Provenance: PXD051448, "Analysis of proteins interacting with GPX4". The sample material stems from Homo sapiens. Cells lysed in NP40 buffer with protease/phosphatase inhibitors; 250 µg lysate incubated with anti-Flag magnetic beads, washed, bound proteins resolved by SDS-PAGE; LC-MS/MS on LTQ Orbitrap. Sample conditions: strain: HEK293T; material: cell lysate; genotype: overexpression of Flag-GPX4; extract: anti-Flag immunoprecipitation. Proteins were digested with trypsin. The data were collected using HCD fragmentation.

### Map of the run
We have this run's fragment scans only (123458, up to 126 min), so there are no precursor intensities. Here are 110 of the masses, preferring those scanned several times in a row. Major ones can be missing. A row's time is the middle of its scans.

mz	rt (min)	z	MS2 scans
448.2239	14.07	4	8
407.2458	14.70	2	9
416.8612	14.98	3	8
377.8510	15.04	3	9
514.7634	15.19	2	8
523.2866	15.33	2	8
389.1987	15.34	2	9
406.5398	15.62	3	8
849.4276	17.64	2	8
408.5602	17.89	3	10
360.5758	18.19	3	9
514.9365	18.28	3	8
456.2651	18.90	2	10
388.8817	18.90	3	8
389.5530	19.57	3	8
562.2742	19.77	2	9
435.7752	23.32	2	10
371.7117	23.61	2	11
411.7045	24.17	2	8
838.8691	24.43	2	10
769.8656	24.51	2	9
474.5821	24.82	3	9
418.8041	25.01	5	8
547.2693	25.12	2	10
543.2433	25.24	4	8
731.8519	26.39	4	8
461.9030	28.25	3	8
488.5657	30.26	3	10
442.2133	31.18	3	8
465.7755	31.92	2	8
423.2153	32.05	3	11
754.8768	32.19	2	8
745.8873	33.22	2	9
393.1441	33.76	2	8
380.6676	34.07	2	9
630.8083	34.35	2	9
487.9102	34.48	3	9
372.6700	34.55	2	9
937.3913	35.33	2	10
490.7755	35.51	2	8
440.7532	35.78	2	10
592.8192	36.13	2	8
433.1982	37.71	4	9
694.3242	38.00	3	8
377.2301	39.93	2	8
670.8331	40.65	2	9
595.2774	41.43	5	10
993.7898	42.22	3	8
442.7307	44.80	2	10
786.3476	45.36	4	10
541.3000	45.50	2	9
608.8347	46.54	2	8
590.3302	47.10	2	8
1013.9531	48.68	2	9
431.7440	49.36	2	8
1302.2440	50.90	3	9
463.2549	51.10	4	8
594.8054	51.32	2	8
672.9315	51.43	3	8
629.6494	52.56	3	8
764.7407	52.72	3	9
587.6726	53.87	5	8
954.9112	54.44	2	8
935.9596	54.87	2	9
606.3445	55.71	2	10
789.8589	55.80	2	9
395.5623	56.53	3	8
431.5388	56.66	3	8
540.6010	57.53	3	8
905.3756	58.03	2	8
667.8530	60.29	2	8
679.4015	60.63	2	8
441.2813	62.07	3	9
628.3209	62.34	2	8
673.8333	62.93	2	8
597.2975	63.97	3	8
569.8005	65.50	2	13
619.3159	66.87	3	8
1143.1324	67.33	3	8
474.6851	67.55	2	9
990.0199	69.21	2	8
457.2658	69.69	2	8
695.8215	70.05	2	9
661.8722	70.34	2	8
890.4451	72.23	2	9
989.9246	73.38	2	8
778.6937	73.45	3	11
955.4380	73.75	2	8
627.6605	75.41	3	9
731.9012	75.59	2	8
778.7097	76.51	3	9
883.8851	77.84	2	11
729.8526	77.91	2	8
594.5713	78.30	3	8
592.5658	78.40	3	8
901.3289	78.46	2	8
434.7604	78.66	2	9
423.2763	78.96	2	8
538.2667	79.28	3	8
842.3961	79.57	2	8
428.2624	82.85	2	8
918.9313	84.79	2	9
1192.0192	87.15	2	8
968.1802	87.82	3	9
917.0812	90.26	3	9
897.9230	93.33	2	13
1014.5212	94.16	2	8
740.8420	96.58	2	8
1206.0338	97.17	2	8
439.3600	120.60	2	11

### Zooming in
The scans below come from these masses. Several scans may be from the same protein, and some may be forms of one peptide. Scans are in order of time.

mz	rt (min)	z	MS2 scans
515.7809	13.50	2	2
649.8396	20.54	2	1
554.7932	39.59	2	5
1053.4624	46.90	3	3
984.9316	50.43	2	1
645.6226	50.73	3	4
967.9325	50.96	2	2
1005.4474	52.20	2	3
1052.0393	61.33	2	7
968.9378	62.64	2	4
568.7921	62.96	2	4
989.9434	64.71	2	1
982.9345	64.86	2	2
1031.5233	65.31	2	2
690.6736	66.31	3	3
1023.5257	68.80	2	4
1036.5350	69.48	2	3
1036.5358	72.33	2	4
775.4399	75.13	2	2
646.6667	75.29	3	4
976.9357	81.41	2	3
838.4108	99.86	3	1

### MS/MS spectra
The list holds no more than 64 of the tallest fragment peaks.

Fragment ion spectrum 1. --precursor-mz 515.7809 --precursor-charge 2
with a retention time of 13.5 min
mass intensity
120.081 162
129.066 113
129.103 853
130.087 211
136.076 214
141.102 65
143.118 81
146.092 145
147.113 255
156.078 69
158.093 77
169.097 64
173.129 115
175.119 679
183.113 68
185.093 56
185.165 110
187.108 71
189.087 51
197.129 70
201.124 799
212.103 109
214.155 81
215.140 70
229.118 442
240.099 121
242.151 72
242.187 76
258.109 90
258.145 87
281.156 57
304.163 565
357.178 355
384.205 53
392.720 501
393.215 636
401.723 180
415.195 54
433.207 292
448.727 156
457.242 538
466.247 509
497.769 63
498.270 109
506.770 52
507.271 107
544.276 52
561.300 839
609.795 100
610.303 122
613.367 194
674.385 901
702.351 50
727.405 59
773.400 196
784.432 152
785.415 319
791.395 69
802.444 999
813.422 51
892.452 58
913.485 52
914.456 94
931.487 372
Labelled peaks: 175.119 (y1+), 304.163 (y2+), 433.207 (y3+), 561.300 (y4+), 281.156 (y4++), 674.385 (y5+), 802.444 (y6+), 401.723 (y6++), 931.487 (y7+), 466.247 (y7++), 229.118 (b2+), 357.178 (b3+), 727.405 (b6+), 158.093 (y1-NH3+), 415.195 (y3-H2O+), 544.276 (y4-NH3+), 784.432 (y6-H2O+), 785.415 (y6-NH3+), 392.720 (y6-H2O++), 393.215 (y6-NH3++), 913.485 (y7-H2O+), 914.456 (y7-NH3+), 457.242 (y7-H2O++), 201.124 (a2+), 507.271 (p-NH3++), 214.155 (int QL-CO), 240.099 (int EQ-H2O), 242.151 (int QL), 242.187 (int LK), 258.109 (int EQ), 258.145 (int KE)
ID: VEQLKEER
Probability: 0.99
Competing matches: nothing close
Protein: Luc7-like protein 3 (LUC7L3, O95232)

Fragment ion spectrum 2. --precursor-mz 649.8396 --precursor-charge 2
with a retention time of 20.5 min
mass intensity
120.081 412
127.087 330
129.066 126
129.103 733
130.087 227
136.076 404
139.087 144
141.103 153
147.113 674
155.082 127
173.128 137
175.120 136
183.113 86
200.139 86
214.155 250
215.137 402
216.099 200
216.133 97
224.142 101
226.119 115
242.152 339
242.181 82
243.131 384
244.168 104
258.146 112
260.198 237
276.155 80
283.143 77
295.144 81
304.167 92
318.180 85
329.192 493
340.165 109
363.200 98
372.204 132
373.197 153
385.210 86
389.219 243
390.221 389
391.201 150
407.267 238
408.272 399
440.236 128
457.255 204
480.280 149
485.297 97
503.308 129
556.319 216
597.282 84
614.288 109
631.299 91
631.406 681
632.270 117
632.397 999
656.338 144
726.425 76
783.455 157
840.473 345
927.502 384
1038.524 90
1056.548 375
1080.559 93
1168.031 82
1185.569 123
Labelled peaks: 175.120 (y1+), 329.192 (y3+), 457.255 (y4+), 556.319 (y5+), 726.425 (y7+), 783.455 (y8+), 840.473 (y9+), 927.502 (y10+), 1056.548 (y11+), 1185.569 (y12+), 243.131 (b2+), 1038.524 (y11-H2O+), 215.137 (a2+), 283.143 (int QPG)
ID: LEESGGGLVQPGR
Probability: 0.99
Competing matches: nothing close

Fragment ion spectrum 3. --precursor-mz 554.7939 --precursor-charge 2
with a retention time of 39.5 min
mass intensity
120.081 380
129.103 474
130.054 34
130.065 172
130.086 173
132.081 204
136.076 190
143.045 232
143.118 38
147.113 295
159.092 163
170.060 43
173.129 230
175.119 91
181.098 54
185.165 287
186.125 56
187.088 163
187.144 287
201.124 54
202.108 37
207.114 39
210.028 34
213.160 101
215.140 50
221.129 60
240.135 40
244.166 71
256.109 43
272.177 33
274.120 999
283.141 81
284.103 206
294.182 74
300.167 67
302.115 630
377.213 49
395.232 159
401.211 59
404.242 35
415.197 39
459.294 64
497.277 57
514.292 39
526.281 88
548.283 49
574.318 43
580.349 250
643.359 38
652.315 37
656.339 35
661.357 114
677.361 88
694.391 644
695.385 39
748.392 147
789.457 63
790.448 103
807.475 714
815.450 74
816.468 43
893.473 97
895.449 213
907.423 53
Labelled peaks: 147.113 (y1+), 294.182 (y2+), 395.232 (y3+), 580.349 (y5+), 694.391 (y6+), 807.475 (y7+), 404.242 (y7++), 497.277 (y8++), 302.115 (b2+), 415.197 (b3+), 129.103 (y1-H2O+), 130.086 (y1-NH3+), 677.361 (y6-NH3+), 789.457 (y7-H2O+), 790.448 (y7-NH3+), 284.103 (b2-H2O+), 274.120 (a2+), 186.125 (int GK), 300.167 (int NGK), 120.081 (imm(F)), 159.092 (imm(W))
ID: DWLNGKTFK
Probability: 0.99
Competing matches: nothing close

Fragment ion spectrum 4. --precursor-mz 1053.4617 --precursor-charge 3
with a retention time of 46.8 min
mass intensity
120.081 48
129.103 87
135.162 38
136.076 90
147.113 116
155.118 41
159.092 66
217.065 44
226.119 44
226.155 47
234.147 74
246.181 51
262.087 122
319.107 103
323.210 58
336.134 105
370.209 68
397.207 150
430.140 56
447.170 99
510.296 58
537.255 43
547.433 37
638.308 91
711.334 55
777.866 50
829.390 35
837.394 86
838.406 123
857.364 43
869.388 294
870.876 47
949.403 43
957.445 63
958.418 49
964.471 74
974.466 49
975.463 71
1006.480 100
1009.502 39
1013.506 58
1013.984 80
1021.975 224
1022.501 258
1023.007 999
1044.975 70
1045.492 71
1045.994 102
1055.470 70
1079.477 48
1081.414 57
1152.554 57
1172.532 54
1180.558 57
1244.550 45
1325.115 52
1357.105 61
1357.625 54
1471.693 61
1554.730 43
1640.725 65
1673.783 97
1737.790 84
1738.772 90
Labelled peaks: 147.113 (y1+), 234.147 (y2+), 397.207 (y3+), 510.296 (y4+), 964.471 (y8+), 1180.558 (y10+), 1640.725 (y14+), 1737.790 (y15+), 869.388 (y15++), 262.087 (b2+), 319.107 (b3+), 447.170 (b4+), 129.103 (y1-H2O+), 1673.783 (y15-CH4SO+), 837.394 (y15-CH4SO++), 430.140 (b4-NH3+), 1357.625 (b12-CH4SO+), 120.081 (imm(F)), 136.076 (imm(Y))
ID: M(+15.99)NGQPQENYKNTPPTM(+15.99)DTDGSYFLYSK
Probability: 0.90
Competing matches: nothing close

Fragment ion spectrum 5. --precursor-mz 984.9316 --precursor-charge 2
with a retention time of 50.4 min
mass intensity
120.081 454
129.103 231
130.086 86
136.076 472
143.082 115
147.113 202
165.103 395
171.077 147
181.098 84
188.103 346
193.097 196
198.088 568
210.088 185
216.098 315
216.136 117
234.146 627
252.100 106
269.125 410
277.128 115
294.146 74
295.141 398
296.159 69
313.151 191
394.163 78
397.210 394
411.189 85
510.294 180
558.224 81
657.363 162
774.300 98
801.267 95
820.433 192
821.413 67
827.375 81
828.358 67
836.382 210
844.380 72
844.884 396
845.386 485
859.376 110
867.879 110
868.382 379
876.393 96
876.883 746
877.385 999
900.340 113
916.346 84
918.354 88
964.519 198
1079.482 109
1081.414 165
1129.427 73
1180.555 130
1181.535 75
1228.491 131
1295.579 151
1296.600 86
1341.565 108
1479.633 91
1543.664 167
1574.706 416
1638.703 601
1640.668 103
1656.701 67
Against scan 4, the neutral mass is about 1189.51 Da lighter. The peaks in common include that scan's y1+, y2+, y3+, y4+ and y10+.
Labelled peaks: 147.113 (y1+), 234.146 (y2+), 397.210 (y3+), 510.294 (y4+), 657.363 (y5+), 820.433 (y6+), 1180.555 (y10+), 1295.579 (y11+), 1543.664 (y13+), 1656.701 (y14+), 877.385 (y15++), 216.098 (b2+), 313.151 (b3+), 129.103 (y1-H2O+), 130.086 (y1-NH3+), 216.136 (y2-H2O+), 1638.703 (y14-H2O+), 845.386 (y15-CH4SO++), 868.382 (y15-H2O++), 198.088 (b2-H2O+), 295.141 (b3-H2O+), 188.103 (a2+), 120.081 (imm(F)), 136.076 (imm(Y))
ID: NTPP(+15.99)TM(+15.99)DTDGSYFLYSK
Probability: 0.90
Competing matches: nothing close

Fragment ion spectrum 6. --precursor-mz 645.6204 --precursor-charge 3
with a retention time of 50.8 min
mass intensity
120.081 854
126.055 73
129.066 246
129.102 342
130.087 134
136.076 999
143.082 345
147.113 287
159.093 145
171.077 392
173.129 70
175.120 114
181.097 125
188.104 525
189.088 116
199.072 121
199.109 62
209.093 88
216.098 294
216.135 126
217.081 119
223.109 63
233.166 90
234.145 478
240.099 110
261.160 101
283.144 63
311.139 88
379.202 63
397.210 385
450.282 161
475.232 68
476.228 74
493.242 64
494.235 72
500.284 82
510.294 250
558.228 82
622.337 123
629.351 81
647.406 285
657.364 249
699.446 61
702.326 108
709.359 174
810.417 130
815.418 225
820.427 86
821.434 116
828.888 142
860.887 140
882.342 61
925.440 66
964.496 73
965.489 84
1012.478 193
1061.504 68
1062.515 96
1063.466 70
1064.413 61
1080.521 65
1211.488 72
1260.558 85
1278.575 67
Labelled peaks: 147.113 (y1+), 234.145 (y2+), 397.210 (y3+), 199.109 (y3++), 510.294 (y4+), 657.364 (y5+), 820.427 (y6+), 216.098 (b2+), 493.242 (b5+), 129.102 (y1-H2O+), 130.087 (y1-NH3+), 216.135 (y2-H2O+), 379.202 (y3-H2O+), 1061.504 (y9-H2O+), 199.072 (b2-NH3+), 475.232 (b5-H2O+), 188.104 (a2+), 181.097 (int PT(-18.01)), 189.088 (int DT-CO), 217.081 (int DT), 233.166 (int FL-CO), 261.160 (int FL), 283.144 (int YF-CO), 311.139 (int YF), 120.081 (imm(F)), 136.076 (imm(Y))
ID: NTPPT(-18.01)M(+15.99)DTDGSYFLYSK
Probability: 0.35
Competing matches: NTPPTM(+15.99)DTD(-18.01)GSYFLYSK (0.25); NTPPTM(+15.99)DTDGS(-18.01)YFLYSK (0.10); NTPPTM(+15.99)DT(-18.01)DGSYFLYSK (0.05); something else (0.25)
The doubt is over which residue is modified.

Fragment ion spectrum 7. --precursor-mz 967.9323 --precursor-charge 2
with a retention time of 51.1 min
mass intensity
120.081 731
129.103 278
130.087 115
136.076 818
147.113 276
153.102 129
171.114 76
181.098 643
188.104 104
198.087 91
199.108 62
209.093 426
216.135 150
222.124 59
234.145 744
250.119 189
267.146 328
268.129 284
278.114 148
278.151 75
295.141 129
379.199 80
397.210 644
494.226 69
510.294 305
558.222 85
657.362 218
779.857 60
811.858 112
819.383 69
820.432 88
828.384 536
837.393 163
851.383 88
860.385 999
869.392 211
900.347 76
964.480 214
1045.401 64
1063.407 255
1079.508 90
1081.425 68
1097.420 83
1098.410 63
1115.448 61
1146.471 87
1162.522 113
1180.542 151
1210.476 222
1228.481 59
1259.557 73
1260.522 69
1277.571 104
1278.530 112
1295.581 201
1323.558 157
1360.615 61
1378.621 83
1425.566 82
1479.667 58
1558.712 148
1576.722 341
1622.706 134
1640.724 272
Compared with scan 5, the neutral mass is about 34.00 Da lighter. Recurring here: scan 5's y1+, y2+, y3+, y4+, y5+ and y6+. Shifted by that mass, divided by the ion's charge: scan 5's y14+ to 1622.706, y15++ to 860.385.
Labelled peaks: 147.113 (y1+), 234.145 (y2+), 397.210 (y3+), 510.294 (y4+), 657.362 (y5+), 820.432 (y6+), 964.480 (y8+), 1079.508 (y9+), 1277.571 (y11+), 1622.706 (y14+), 811.858 (y14++), 860.385 (y15++), 1425.566 (b13+), 129.103 (y1-H2O+), 130.087 (y1-NH3+), 216.135 (y2-H2O+), 379.199 (y3-H2O+), 1259.557 (y11-H2O+), 1360.615 (y12-CH4SO+), 1558.712 (y14-CH4SO+), 779.857 (y14-CH4SO++), 828.384 (y15-CH4SO++), 851.383 (y15-H2O++), 198.087 (b2-H2O+), 295.141 (b3-H2O+), 494.226 (b5-NH3+), 1097.420 (b11-H2O+), 1098.410 (b11-NH3+), 188.104 (a2+), 171.114 (int TP-CO), 181.098 (int TP-H2O), 199.108 (int TP), 120.081 (imm(F)), 136.076 (imm(Y))
ID: NTPPTM(+15.99)D(-18.01)TDGSYFLYSK
Probability: 0.50
Competing matches: NTPPT(-18.01)M(+15.99)DTDGSYFLYSK (0.30); something else (0.20)
The doubt is over which residue is modified.

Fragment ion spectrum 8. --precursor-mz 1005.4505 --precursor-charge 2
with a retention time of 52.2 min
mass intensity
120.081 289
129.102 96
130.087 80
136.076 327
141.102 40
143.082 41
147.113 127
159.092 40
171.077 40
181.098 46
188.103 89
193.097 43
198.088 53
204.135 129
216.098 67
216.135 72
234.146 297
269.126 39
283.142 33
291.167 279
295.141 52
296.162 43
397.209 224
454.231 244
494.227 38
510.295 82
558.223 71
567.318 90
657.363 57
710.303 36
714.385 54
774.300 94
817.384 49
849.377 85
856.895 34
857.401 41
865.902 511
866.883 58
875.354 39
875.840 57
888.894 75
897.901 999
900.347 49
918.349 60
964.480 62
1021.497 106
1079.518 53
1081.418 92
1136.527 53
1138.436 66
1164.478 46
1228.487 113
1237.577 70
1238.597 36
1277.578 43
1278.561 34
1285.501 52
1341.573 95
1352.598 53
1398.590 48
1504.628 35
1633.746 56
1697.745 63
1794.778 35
Labelled peaks: 147.113 (y1+), 234.146 (y2+), 397.209 (y3+), 510.295 (y4+), 657.363 (y5+), 964.480 (y8+), 1136.527 (y9+), 1237.577 (y10+), 1352.598 (y11+), 1697.745 (y14+), 849.377 (y14++), 1794.778 (y15+), 897.901 (y15++), 216.098 (b2+), 129.102 (y1-H2O+), 130.087 (y1-NH3+), 216.135 (y2-H2O+), 1633.746 (y14-CH4SO+), 865.902 (y15-CH4SO++), 888.894 (y15-H2O++), 198.088 (b2-H2O+), 295.141 (b3-H2O+), 494.227 (b5-NH3+), 188.103 (a2+), 296.162 (int TPP), 558.223 (int PPTM(+15.99)D), 120.081 (imm(F)), 136.076 (imm(Y))
ID: NTPPTM(+15.99)DTD(+57.02)GSYFLYSK
Probability: 0.45
Competing matches: something else (0.55)

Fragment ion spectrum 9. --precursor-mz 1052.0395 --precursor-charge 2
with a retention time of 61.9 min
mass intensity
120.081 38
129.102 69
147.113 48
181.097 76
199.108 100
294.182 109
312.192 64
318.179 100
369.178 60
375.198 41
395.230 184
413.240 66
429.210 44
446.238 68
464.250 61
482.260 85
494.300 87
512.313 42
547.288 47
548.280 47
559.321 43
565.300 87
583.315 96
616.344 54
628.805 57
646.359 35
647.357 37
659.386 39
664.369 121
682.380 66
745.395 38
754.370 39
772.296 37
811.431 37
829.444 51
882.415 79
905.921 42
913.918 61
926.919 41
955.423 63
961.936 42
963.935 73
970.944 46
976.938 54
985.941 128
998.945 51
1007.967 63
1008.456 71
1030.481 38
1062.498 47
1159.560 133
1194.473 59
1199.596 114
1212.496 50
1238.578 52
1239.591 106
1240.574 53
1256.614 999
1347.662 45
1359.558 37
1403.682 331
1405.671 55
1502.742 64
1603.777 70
Labelled peaks: 147.113 (y1+), 318.179 (y3+), 446.238 (y4+), 559.321 (y5+), 745.395 (y6+), 1062.498 (y9+), 1159.560 (y10+), 1256.614 (y11+), 628.805 (y11++), 1403.682 (y12+), 1502.742 (y13+), 1603.777 (y14+), 129.102 (y1-H2O+), 429.210 (y4-NH3+), 1238.578 (y11-H2O+), 1239.591 (y11-NH3+), 369.178 (b4-H2O+), 482.260 (b5-H2O+), 583.315 (b6-H2O+), 682.380 (b7-H2O+), 829.444 (b8-H2O+), 181.097 (int TP-H2O), 199.108 (int TP), 294.182 (int PTL-H2O), 312.192 (int PTL), 413.240 (int TPTL), 120.081 (imm(F))
ID: STPTLTVFPPSTEE(+57.02)LQGNK
Probability: 0.60
Competing matches: STPTLTVFPPSTE(+57.02)ELQGNK (0.15); something else (0.25)
The doubt is over which residue is modified.

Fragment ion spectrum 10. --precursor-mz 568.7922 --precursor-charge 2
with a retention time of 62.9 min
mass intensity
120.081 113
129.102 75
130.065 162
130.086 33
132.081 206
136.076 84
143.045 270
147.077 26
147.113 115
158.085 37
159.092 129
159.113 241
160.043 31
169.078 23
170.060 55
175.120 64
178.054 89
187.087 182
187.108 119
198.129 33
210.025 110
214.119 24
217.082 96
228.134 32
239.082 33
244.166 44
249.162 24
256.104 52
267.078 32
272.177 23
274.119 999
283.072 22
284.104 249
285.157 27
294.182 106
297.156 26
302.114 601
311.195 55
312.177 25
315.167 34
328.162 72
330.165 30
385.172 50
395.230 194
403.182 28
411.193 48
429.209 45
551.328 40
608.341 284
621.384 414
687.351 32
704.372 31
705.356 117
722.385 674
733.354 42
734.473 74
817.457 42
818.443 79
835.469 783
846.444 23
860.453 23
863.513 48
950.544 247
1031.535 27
Relative to scan 3, the neutral mass is about 28.00 Da heavier. Recurring here: scan 3's b2+, y1+, y2+ and y3+. Shifted by that mass: scan 3's y5+ to 608.341, y6+ to 722.385, y7+ to 835.469.
Labelled peaks: 147.113 (y1+), 294.182 (y2+), 395.230 (y3+), 608.341 (y5+), 722.385 (y6+), 835.469 (y7+), 302.114 (b2+), 129.102 (y1-H2O+), 130.086 (y1-NH3+), 704.372 (y6-H2O+), 705.356 (y6-NH3+), 817.457 (y7-H2O+), 818.443 (y7-NH3+), 284.104 (b2-H2O+), 274.119 (a2+), 214.119 (int GK(+27.99)), 228.134 (int LN), 285.157 (int LNG), 297.156 (int GK(+27.99)T-H2O), 315.167 (int GK(+27.99)T), 328.162 (int NGK(+27.99)), 429.209 (int NGK(+27.99)T), 120.081 (imm(F)), 159.092 (imm(W))
ID: DWLNGK(+27.99)TFK
Probability: 0.90
Competing matches: nothing close

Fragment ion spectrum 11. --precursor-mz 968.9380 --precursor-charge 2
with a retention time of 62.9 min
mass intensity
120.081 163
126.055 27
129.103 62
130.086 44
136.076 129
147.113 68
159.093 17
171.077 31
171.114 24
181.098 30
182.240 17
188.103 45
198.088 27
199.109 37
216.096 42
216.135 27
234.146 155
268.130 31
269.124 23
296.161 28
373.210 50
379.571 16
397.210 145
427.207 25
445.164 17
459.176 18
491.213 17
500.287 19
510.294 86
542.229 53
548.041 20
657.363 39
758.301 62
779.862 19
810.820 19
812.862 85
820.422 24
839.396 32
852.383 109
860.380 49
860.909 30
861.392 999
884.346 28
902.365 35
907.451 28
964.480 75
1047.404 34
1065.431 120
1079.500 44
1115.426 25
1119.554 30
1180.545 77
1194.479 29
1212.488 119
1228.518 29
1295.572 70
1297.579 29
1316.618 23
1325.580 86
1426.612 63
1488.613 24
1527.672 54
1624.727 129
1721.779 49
Relative to scan 5, this peptide measures about 31.99 Da lighter. The peaks in common include scan 5's y1+, y2+, y3+, y4+, y5+, y6+, y10+ and y11+. Moved by the same mass, divided by the ion's charge: scan 5's y14+ to 1624.727, y15++ to 861.392.
Labelled peaks: 147.113 (y1+), 234.146 (y2+), 397.210 (y3+), 510.294 (y4+), 657.363 (y5+), 820.422 (y6+), 907.451 (y7+), 964.480 (y8+), 1079.500 (y9+), 1180.545 (y10+), 1295.572 (y11+), 1426.612 (y12+), 1527.672 (y13+), 1624.727 (y14+), 812.862 (y14++), 1721.779 (y15+), 861.392 (y15++), 216.096 (b2+), 129.103 (y1-H2O+), 130.086 (y1-NH3+), 216.135 (y2-H2O+), 852.383 (y15-H2O++), 198.088 (b2-H2O+), 188.103 (a2+), 171.114 (int TP-CO), 181.098 (int TP-H2O), 199.109 (int TP), 296.161 (int TPP), 542.229 (int PPTMD), 120.081 (imm(F)), 136.076 (imm(Y))
ID: NTPPTMDTDGSYFLYSK
Probability: 0.99
Competing matches: nothing close

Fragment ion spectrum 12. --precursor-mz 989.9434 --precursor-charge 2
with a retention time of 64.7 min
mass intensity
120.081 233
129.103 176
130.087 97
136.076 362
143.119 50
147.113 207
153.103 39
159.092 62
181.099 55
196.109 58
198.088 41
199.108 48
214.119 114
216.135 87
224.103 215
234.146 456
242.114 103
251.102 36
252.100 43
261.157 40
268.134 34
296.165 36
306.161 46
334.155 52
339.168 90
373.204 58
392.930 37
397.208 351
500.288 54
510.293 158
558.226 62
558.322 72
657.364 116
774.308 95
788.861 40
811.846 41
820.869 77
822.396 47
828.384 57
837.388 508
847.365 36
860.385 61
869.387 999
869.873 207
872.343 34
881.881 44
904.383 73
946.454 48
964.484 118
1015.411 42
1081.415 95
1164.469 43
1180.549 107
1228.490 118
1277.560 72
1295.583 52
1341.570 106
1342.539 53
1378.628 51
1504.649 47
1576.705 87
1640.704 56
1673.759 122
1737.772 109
Relative to scan 5, this peptide measures about 10.02 Da heavier. The peaks in common include that scan's y1+, y2+, y3+, y4+, y5+, y10+ and y11+.
Labelled peaks: 147.113 (y1+), 234.146 (y2+), 397.208 (y3+), 510.293 (y4+), 657.364 (y5+), 964.484 (y8+), 1180.549 (y10+), 1295.583 (y11+), 1640.704 (y14+), 820.869 (y14++), 1737.772 (y15+), 869.387 (y15++), 242.114 (b2+), 339.168 (b3+), 1015.411 (b9+), 129.103 (y1-H2O+), 130.087 (y1-NH3+), 216.135 (y2-H2O+), 1277.560 (y11-H2O+), 1378.628 (y12-CH4SO+), 788.861 (y14-CH4SO++), 811.846 (y14-H2O++), 837.388 (y15-CH4SO++), 860.385 (y15-H2O++), 224.103 (b2-H2O+), 214.119 (a2+), 181.099 (int TP-H2O), 199.108 (int TP), 251.102 (int SY), 558.226 (int PPTM(+15.99)D), 120.081 (imm(F)), 136.076 (imm(Y))
ID: (+26.02)-NTPPTM(+15.99)DTDGSYFLYSK
Probability: 0.80
Competing matches: something else (0.20)

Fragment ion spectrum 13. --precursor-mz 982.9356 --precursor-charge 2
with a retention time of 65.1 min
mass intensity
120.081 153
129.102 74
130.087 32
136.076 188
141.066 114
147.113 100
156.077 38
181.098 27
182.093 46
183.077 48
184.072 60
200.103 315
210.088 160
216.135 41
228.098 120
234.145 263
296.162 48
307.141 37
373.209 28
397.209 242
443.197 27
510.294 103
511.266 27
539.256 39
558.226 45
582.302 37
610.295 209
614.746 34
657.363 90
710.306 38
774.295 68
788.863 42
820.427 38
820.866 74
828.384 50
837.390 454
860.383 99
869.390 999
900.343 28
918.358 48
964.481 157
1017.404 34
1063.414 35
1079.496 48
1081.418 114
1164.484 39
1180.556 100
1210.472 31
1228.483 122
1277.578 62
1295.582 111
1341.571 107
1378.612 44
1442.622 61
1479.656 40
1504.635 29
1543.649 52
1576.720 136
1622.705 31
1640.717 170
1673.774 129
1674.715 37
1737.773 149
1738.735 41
Compared with scan 11, this peptide measures about 28.00 Da heavier. The peaks in common include scan 11's y2+, y3+, y4+, y5+, y6+, y8+, y10+ and y11+.
Labelled peaks: 147.113 (y1+), 234.145 (y2+), 397.209 (y3+), 510.294 (y4+), 657.363 (y5+), 820.427 (y6+), 964.481 (y8+), 1180.556 (y10+), 1295.582 (y11+), 129.102 (y1-H2O+), 130.087 (y1-NH3+), 216.135 (y2-H2O+), 1277.578 (y11-H2O+), 296.162 (int TPP), 120.081 (imm(F)), 136.076 (imm(Y))
ID: (+27.99)-NTPPTMDTDGSYFLYSK
Probability: 0.80
Competing matches: something else (0.20)

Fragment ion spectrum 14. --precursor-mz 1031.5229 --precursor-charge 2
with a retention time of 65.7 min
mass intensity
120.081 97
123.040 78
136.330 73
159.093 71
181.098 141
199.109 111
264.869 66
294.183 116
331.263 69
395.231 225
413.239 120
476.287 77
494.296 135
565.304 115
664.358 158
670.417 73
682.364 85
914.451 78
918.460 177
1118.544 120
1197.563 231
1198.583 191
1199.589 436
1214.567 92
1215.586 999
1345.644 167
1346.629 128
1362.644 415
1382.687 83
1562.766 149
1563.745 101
Labelled peaks: 918.460 (y8+), 1118.544 (y10+), 1215.586 (y11+), 1362.644 (y12+), 1562.766 (y14+), 1197.563 (y11-H2O+), 1345.644 (y12-NH3+), 682.364 (b7-H2O+), 181.098 (int TP-H2O), 199.109 (int TP), 413.239 (int TPTL), 120.081 (imm(F))
ID: STPTLTVFPP(+15.99)STEELQGNK
Probability: 0.30
Competing matches: STPTLTVFP(+15.99)PSTEELQGNK (0.05); something else (0.65)
The doubt is over which residue is modified.

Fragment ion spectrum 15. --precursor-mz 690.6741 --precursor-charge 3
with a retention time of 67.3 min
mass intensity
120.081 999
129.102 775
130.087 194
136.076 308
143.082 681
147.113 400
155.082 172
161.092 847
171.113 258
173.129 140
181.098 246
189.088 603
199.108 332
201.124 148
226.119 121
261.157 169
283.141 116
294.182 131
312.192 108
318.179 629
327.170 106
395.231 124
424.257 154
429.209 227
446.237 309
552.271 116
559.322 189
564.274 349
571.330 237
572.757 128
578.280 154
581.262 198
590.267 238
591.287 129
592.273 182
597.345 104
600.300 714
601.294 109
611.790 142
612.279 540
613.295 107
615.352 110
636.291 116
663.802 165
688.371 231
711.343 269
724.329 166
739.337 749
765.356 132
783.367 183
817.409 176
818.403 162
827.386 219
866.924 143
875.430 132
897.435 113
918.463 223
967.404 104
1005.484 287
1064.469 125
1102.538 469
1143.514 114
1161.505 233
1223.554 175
Labelled peaks: nothing assigned
ID: unidentified

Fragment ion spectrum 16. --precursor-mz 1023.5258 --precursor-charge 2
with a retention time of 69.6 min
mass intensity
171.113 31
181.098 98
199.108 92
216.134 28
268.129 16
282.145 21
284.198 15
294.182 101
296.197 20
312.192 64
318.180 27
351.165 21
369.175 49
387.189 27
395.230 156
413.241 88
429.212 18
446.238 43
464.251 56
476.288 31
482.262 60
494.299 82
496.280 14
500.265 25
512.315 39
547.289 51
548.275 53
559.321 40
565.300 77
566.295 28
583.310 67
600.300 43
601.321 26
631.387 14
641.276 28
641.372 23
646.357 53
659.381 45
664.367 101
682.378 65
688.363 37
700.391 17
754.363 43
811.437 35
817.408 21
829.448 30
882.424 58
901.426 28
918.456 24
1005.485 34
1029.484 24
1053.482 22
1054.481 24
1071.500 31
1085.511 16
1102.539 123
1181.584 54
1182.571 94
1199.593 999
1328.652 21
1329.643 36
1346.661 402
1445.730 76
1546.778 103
Labelled peaks: 318.180 (y3+), 446.238 (y4+), 559.321 (y5+), 688.363 (y6+), 817.408 (y7+), 918.456 (y8+), 1005.485 (y9+), 1102.539 (y10+), 1199.593 (y11+), 600.300 (y11++), 1346.661 (y12+), 1445.730 (y13+), 1546.778 (y14+), 387.189 (b4+), 601.321 (b6+), 700.391 (b7+), 429.212 (y4-NH3+), 901.426 (y8-NH3+), 1085.511 (y10-NH3+), 1181.584 (y11-H2O+), 1182.571 (y11-NH3+), 1328.652 (y12-H2O+), 1329.643 (y12-NH3+), 268.129 (b3-H2O+), 369.175 (b4-H2O+), 482.262 (b5-H2O+), 583.310 (b6-H2O+), 682.378 (b7-H2O+), 829.448 (b8-H2O+), 171.113 (int TP-CO), 181.098 (int TP-H2O), 199.108 (int TP), 282.145 (int PPS), 294.182 (int PTL-H2O), 312.192 (int PTL), 413.241 (int TPTL), 641.276 (int PPSTEE), 659.381 (int PTLTVF)
ID: STPTLTVFPPSTEELQGNK
Probability: 0.99
Competing matches: nothing close

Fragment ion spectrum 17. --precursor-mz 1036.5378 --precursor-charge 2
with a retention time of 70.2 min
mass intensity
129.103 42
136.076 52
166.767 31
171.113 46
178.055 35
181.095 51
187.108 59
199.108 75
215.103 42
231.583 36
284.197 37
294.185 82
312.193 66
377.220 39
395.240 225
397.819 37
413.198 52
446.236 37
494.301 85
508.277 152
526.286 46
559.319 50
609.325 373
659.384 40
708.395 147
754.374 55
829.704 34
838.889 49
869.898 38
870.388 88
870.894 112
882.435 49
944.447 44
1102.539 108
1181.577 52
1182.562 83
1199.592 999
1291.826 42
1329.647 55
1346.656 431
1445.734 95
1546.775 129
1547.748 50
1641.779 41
Compared with scan 16, the neutral mass is about 26.02 Da heavier. Recurring here: scan 16's y4+, y5+, y10+, y11+, y12+, y13+ and y14+.
Labelled peaks: 446.236 (y4+), 559.319 (y5+), 1102.539 (y10+), 1199.592 (y11+), 1346.656 (y12+), 1445.734 (y13+), 1546.775 (y14+), 215.103 (b2+), 413.198 (b4+), 526.286 (b5+), 129.103 (y1-H2O+), 1181.577 (y11-H2O+), 1182.562 (y11-NH3+), 508.277 (b5-H2O+), 609.325 (b6-H2O+), 708.395 (b7-H2O+), 187.108 (a2+), 171.113 (int TP-CO), 181.095 (int TP-H2O), 199.108 (int TP), 312.193 (int PTL)
ID: (+26.02)-STPTLTVFPPSTEELQGNK
Probability: 0.85
Competing matches: something else (0.15)

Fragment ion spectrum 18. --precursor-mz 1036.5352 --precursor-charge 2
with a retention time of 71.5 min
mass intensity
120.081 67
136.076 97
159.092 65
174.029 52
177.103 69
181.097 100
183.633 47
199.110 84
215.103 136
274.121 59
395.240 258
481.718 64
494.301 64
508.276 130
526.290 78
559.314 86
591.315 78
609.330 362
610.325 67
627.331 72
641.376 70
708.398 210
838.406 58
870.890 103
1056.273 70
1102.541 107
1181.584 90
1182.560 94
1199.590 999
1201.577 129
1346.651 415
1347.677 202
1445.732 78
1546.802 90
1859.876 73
Labelled peaks: 559.314 (y5+), 1102.541 (y10+), 1199.590 (y11+), 1346.651 (y12+), 1445.732 (y13+), 1546.802 (y14+), 215.103 (b2+), 526.290 (b5+), 627.331 (b6+), 1181.584 (y11-H2O+), 1182.560 (y11-NH3+), 508.276 (b5-H2O+), 609.330 (b6-H2O+), 708.398 (b7-H2O+), 181.097 (int TP-H2O), 199.110 (int TP), 120.081 (imm(F))
ID: (+26.02)-STPTLTVFPPSTEELQGNK
Probability: 0.35
Competing matches: something else (0.65)

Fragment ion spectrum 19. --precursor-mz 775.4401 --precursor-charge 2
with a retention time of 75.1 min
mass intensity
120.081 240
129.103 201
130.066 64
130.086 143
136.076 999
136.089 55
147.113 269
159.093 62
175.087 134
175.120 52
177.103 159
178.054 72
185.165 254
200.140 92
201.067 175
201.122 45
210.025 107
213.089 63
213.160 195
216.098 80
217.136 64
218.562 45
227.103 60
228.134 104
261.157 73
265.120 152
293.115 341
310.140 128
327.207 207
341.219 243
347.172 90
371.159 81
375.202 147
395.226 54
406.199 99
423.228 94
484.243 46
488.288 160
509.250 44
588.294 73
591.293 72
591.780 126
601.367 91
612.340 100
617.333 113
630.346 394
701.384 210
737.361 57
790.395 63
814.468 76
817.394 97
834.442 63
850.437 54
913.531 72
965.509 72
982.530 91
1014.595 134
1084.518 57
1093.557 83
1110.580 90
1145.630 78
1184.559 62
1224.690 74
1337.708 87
Labelled peaks: 147.113 (y1+), 261.157 (y2+), 375.202 (y3+), 488.288 (y4+), 601.367 (y5+), 982.530 (y8+), 1110.580 (y9+), 612.340 (y10++), 1337.708 (y11+), 213.160 (b2+), 327.207 (b3+), 129.103 (y1-H2O+), 130.086 (y1-NH3+), 965.509 (y8-NH3+), 1093.557 (y9-NH3+), 185.165 (a2+), 341.219 (int LLN), 509.250 (int NLQH(+15.99))
ID: LVNLQH(+15.99)LDLLNNK
Probability: 0.70
Competing matches: something else (0.30)
Protein: Leucine-rich repeat-containing protein 59 (LRRC59, Q96AG4), if the peptide is right

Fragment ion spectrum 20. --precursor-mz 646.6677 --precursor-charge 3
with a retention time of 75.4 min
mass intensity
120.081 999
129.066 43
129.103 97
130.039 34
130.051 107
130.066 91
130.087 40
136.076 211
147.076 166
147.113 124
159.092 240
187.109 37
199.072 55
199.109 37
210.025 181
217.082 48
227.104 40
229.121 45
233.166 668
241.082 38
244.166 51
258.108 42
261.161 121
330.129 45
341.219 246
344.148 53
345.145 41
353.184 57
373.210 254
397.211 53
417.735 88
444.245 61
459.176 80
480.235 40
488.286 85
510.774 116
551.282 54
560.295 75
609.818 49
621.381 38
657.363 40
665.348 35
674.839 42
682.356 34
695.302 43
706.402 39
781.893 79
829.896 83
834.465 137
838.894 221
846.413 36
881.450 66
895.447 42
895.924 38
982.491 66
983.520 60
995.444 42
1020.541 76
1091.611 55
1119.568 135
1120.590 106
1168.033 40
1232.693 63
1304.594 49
Labelled peaks: 147.076 (y1+), 480.235 (b3+), 706.402 (b5+), 834.465 (b6+), 417.735 (b6++), 1020.541 (b7+), 510.774 (b7++), 1232.693 (b9+), 129.066 (y1-H2O+), 130.051 (y1-NH3+), 258.108 (y2-NH3+), 345.145 (y3-NH3+), 159.092 (imm(W))
ID: (+57.02)-RHEILQWVLQTDSQQ
Probability: 0.25
Competing matches: RH(+57.02)EILQWVLQTDSQQ (0.10); something else (0.65)
The doubt is over which residue is modified.
Protein: Leucine-rich repeat-containing protein 59 (LRRC59, Q96AG4), if the peptide is right

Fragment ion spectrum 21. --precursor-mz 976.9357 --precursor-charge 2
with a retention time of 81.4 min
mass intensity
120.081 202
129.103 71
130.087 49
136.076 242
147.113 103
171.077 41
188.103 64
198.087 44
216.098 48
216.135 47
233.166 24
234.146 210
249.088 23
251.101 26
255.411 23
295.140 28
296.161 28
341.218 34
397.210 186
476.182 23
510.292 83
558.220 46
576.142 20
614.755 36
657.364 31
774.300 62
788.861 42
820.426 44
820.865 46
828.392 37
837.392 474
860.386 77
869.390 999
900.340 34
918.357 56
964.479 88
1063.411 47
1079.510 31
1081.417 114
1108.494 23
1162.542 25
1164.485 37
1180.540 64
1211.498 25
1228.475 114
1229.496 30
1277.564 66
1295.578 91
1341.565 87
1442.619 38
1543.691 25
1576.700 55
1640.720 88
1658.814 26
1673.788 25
Relative to scan 5, the neutral mass is about 15.99 Da lighter. Recurring here: that scan's b2+, y1+, y2+, y3+, y4+, y5+, y6+ and y11+. Moved by the same mass, divided by the ion's charge: that scan's y14+ to 1640.720, y15++ to 869.390.
Labelled peaks: 147.113 (y1+), 234.146 (y2+), 397.210 (y3+), 510.292 (y4+), 657.364 (y5+), 820.426 (y6+), 964.479 (y8+), 1079.510 (y9+), 1295.578 (y11+), 1442.619 (y12+), 1640.720 (y14+), 820.865 (y14++), 869.390 (y15++), 216.098 (b2+), 129.103 (y1-H2O+), 130.087 (y1-NH3+), 216.135 (y2-H2O+), 1162.542 (y10-H2O+), 1277.564 (y11-H2O+), 788.861 (y14-CH4SO++), 837.392 (y15-CH4SO++), 860.386 (y15-H2O++), 198.087 (b2-H2O+), 295.140 (b3-H2O+), 188.103 (a2+), 251.101 (int SY), 296.161 (int TPP), 558.220 (int PPTM(+15.99)D), 120.081 (imm(F)), 136.076 (imm(Y))
ID: NTPPTM(+15.99)DTDGSYFLYSK
Probability: 0.99
Competing matches: nothing close

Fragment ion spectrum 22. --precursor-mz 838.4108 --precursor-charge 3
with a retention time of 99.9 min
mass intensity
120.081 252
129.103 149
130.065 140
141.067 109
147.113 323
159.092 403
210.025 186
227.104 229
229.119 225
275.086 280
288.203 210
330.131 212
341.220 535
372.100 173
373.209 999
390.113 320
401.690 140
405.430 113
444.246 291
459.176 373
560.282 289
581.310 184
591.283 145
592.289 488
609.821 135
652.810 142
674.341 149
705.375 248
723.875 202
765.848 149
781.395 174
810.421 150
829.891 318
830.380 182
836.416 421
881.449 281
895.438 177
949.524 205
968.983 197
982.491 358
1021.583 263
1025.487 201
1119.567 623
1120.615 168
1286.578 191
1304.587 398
Labelled peaks: 147.113 (y1+), 373.209 (y3+), 444.246 (y4+), 581.310 (y5+), 810.421 (y7+), 881.449 (y8+), 982.491 (y9+), 1119.567 (y10+), 560.282 (y10++), 609.821 (y11++), 674.341 (y12++), 723.875 (y13++), 781.395 (y14++), 895.438 (y16++), 968.983 (y17++), 129.103 (y1-H2O+), 829.891 (y15-H2O++), 830.380 (y15-NH3++), 227.104 (int PE), 229.119 (int ID), 330.131 (int DDV), 459.176 (int DDVE), 120.081 (imm(F)), 159.092 (imm(W))
ID: RFSWFIDDVEVHTAQTHAPEK
Probability: 0.99
Competing matches: nothing close

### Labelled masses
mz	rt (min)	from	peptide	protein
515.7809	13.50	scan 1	VEQLKEER	LUC7L3
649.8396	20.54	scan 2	LEESGGGLVQPGR	-
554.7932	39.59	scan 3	DWLNGKTFK	-
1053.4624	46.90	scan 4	M(+15.99)NGQPQENYKNTPPTM(+15.99)DTDGSYFLYSK	-
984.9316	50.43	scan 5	NTPP(+15.99)TM(+15.99)DTDGSYFLYSK	-
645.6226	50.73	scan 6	NTPPT(-18.01)M(+15.99)DTDGSYFLYSK (only a guess)	-
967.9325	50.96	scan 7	NTPPTM(+15.99)D(-18.01)TDGSYFLYSK (uncertain)	-
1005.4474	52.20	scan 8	NTPPTM(+15.99)DTD(+57.02)GSYFLYSK (only a guess)	-
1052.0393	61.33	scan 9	STPTLTVFPPSTEE(+57.02)LQGNK (uncertain)	-
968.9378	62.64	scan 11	NTPPTMDTDGSYFLYSK	-
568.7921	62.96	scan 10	DWLNGK(+27.99)TFK	-
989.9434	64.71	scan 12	(+26.02)-NTPPTM(+15.99)DTDGSYFLYSK (uncertain)	-
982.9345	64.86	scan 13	(+27.99)-NTPPTMDTDGSYFLYSK (uncertain)	-
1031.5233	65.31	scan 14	STPTLTVFPP(+15.99)STEELQGNK (only a guess)	-
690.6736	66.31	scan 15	no label	-
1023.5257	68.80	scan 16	STPTLTVFPPSTEELQGNK	-
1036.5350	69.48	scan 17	(+26.02)-STPTLTVFPPSTEELQGNK	-
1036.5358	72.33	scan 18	(+26.02)-STPTLTVFPPSTEELQGNK (only a guess)	-
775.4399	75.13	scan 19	LVNLQH(+15.99)LDLLNNK (uncertain)	LRRC59, if the peptide is right
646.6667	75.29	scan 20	(+57.02)-RHEILQWVLQTDSQQ (only a guess)	LRRC59, if the peptide is right
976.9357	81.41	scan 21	NTPPTM(+15.99)DTDGSYFLYSK	-
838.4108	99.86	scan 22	RFSWFIDDVEVHTAQTHAPEK	-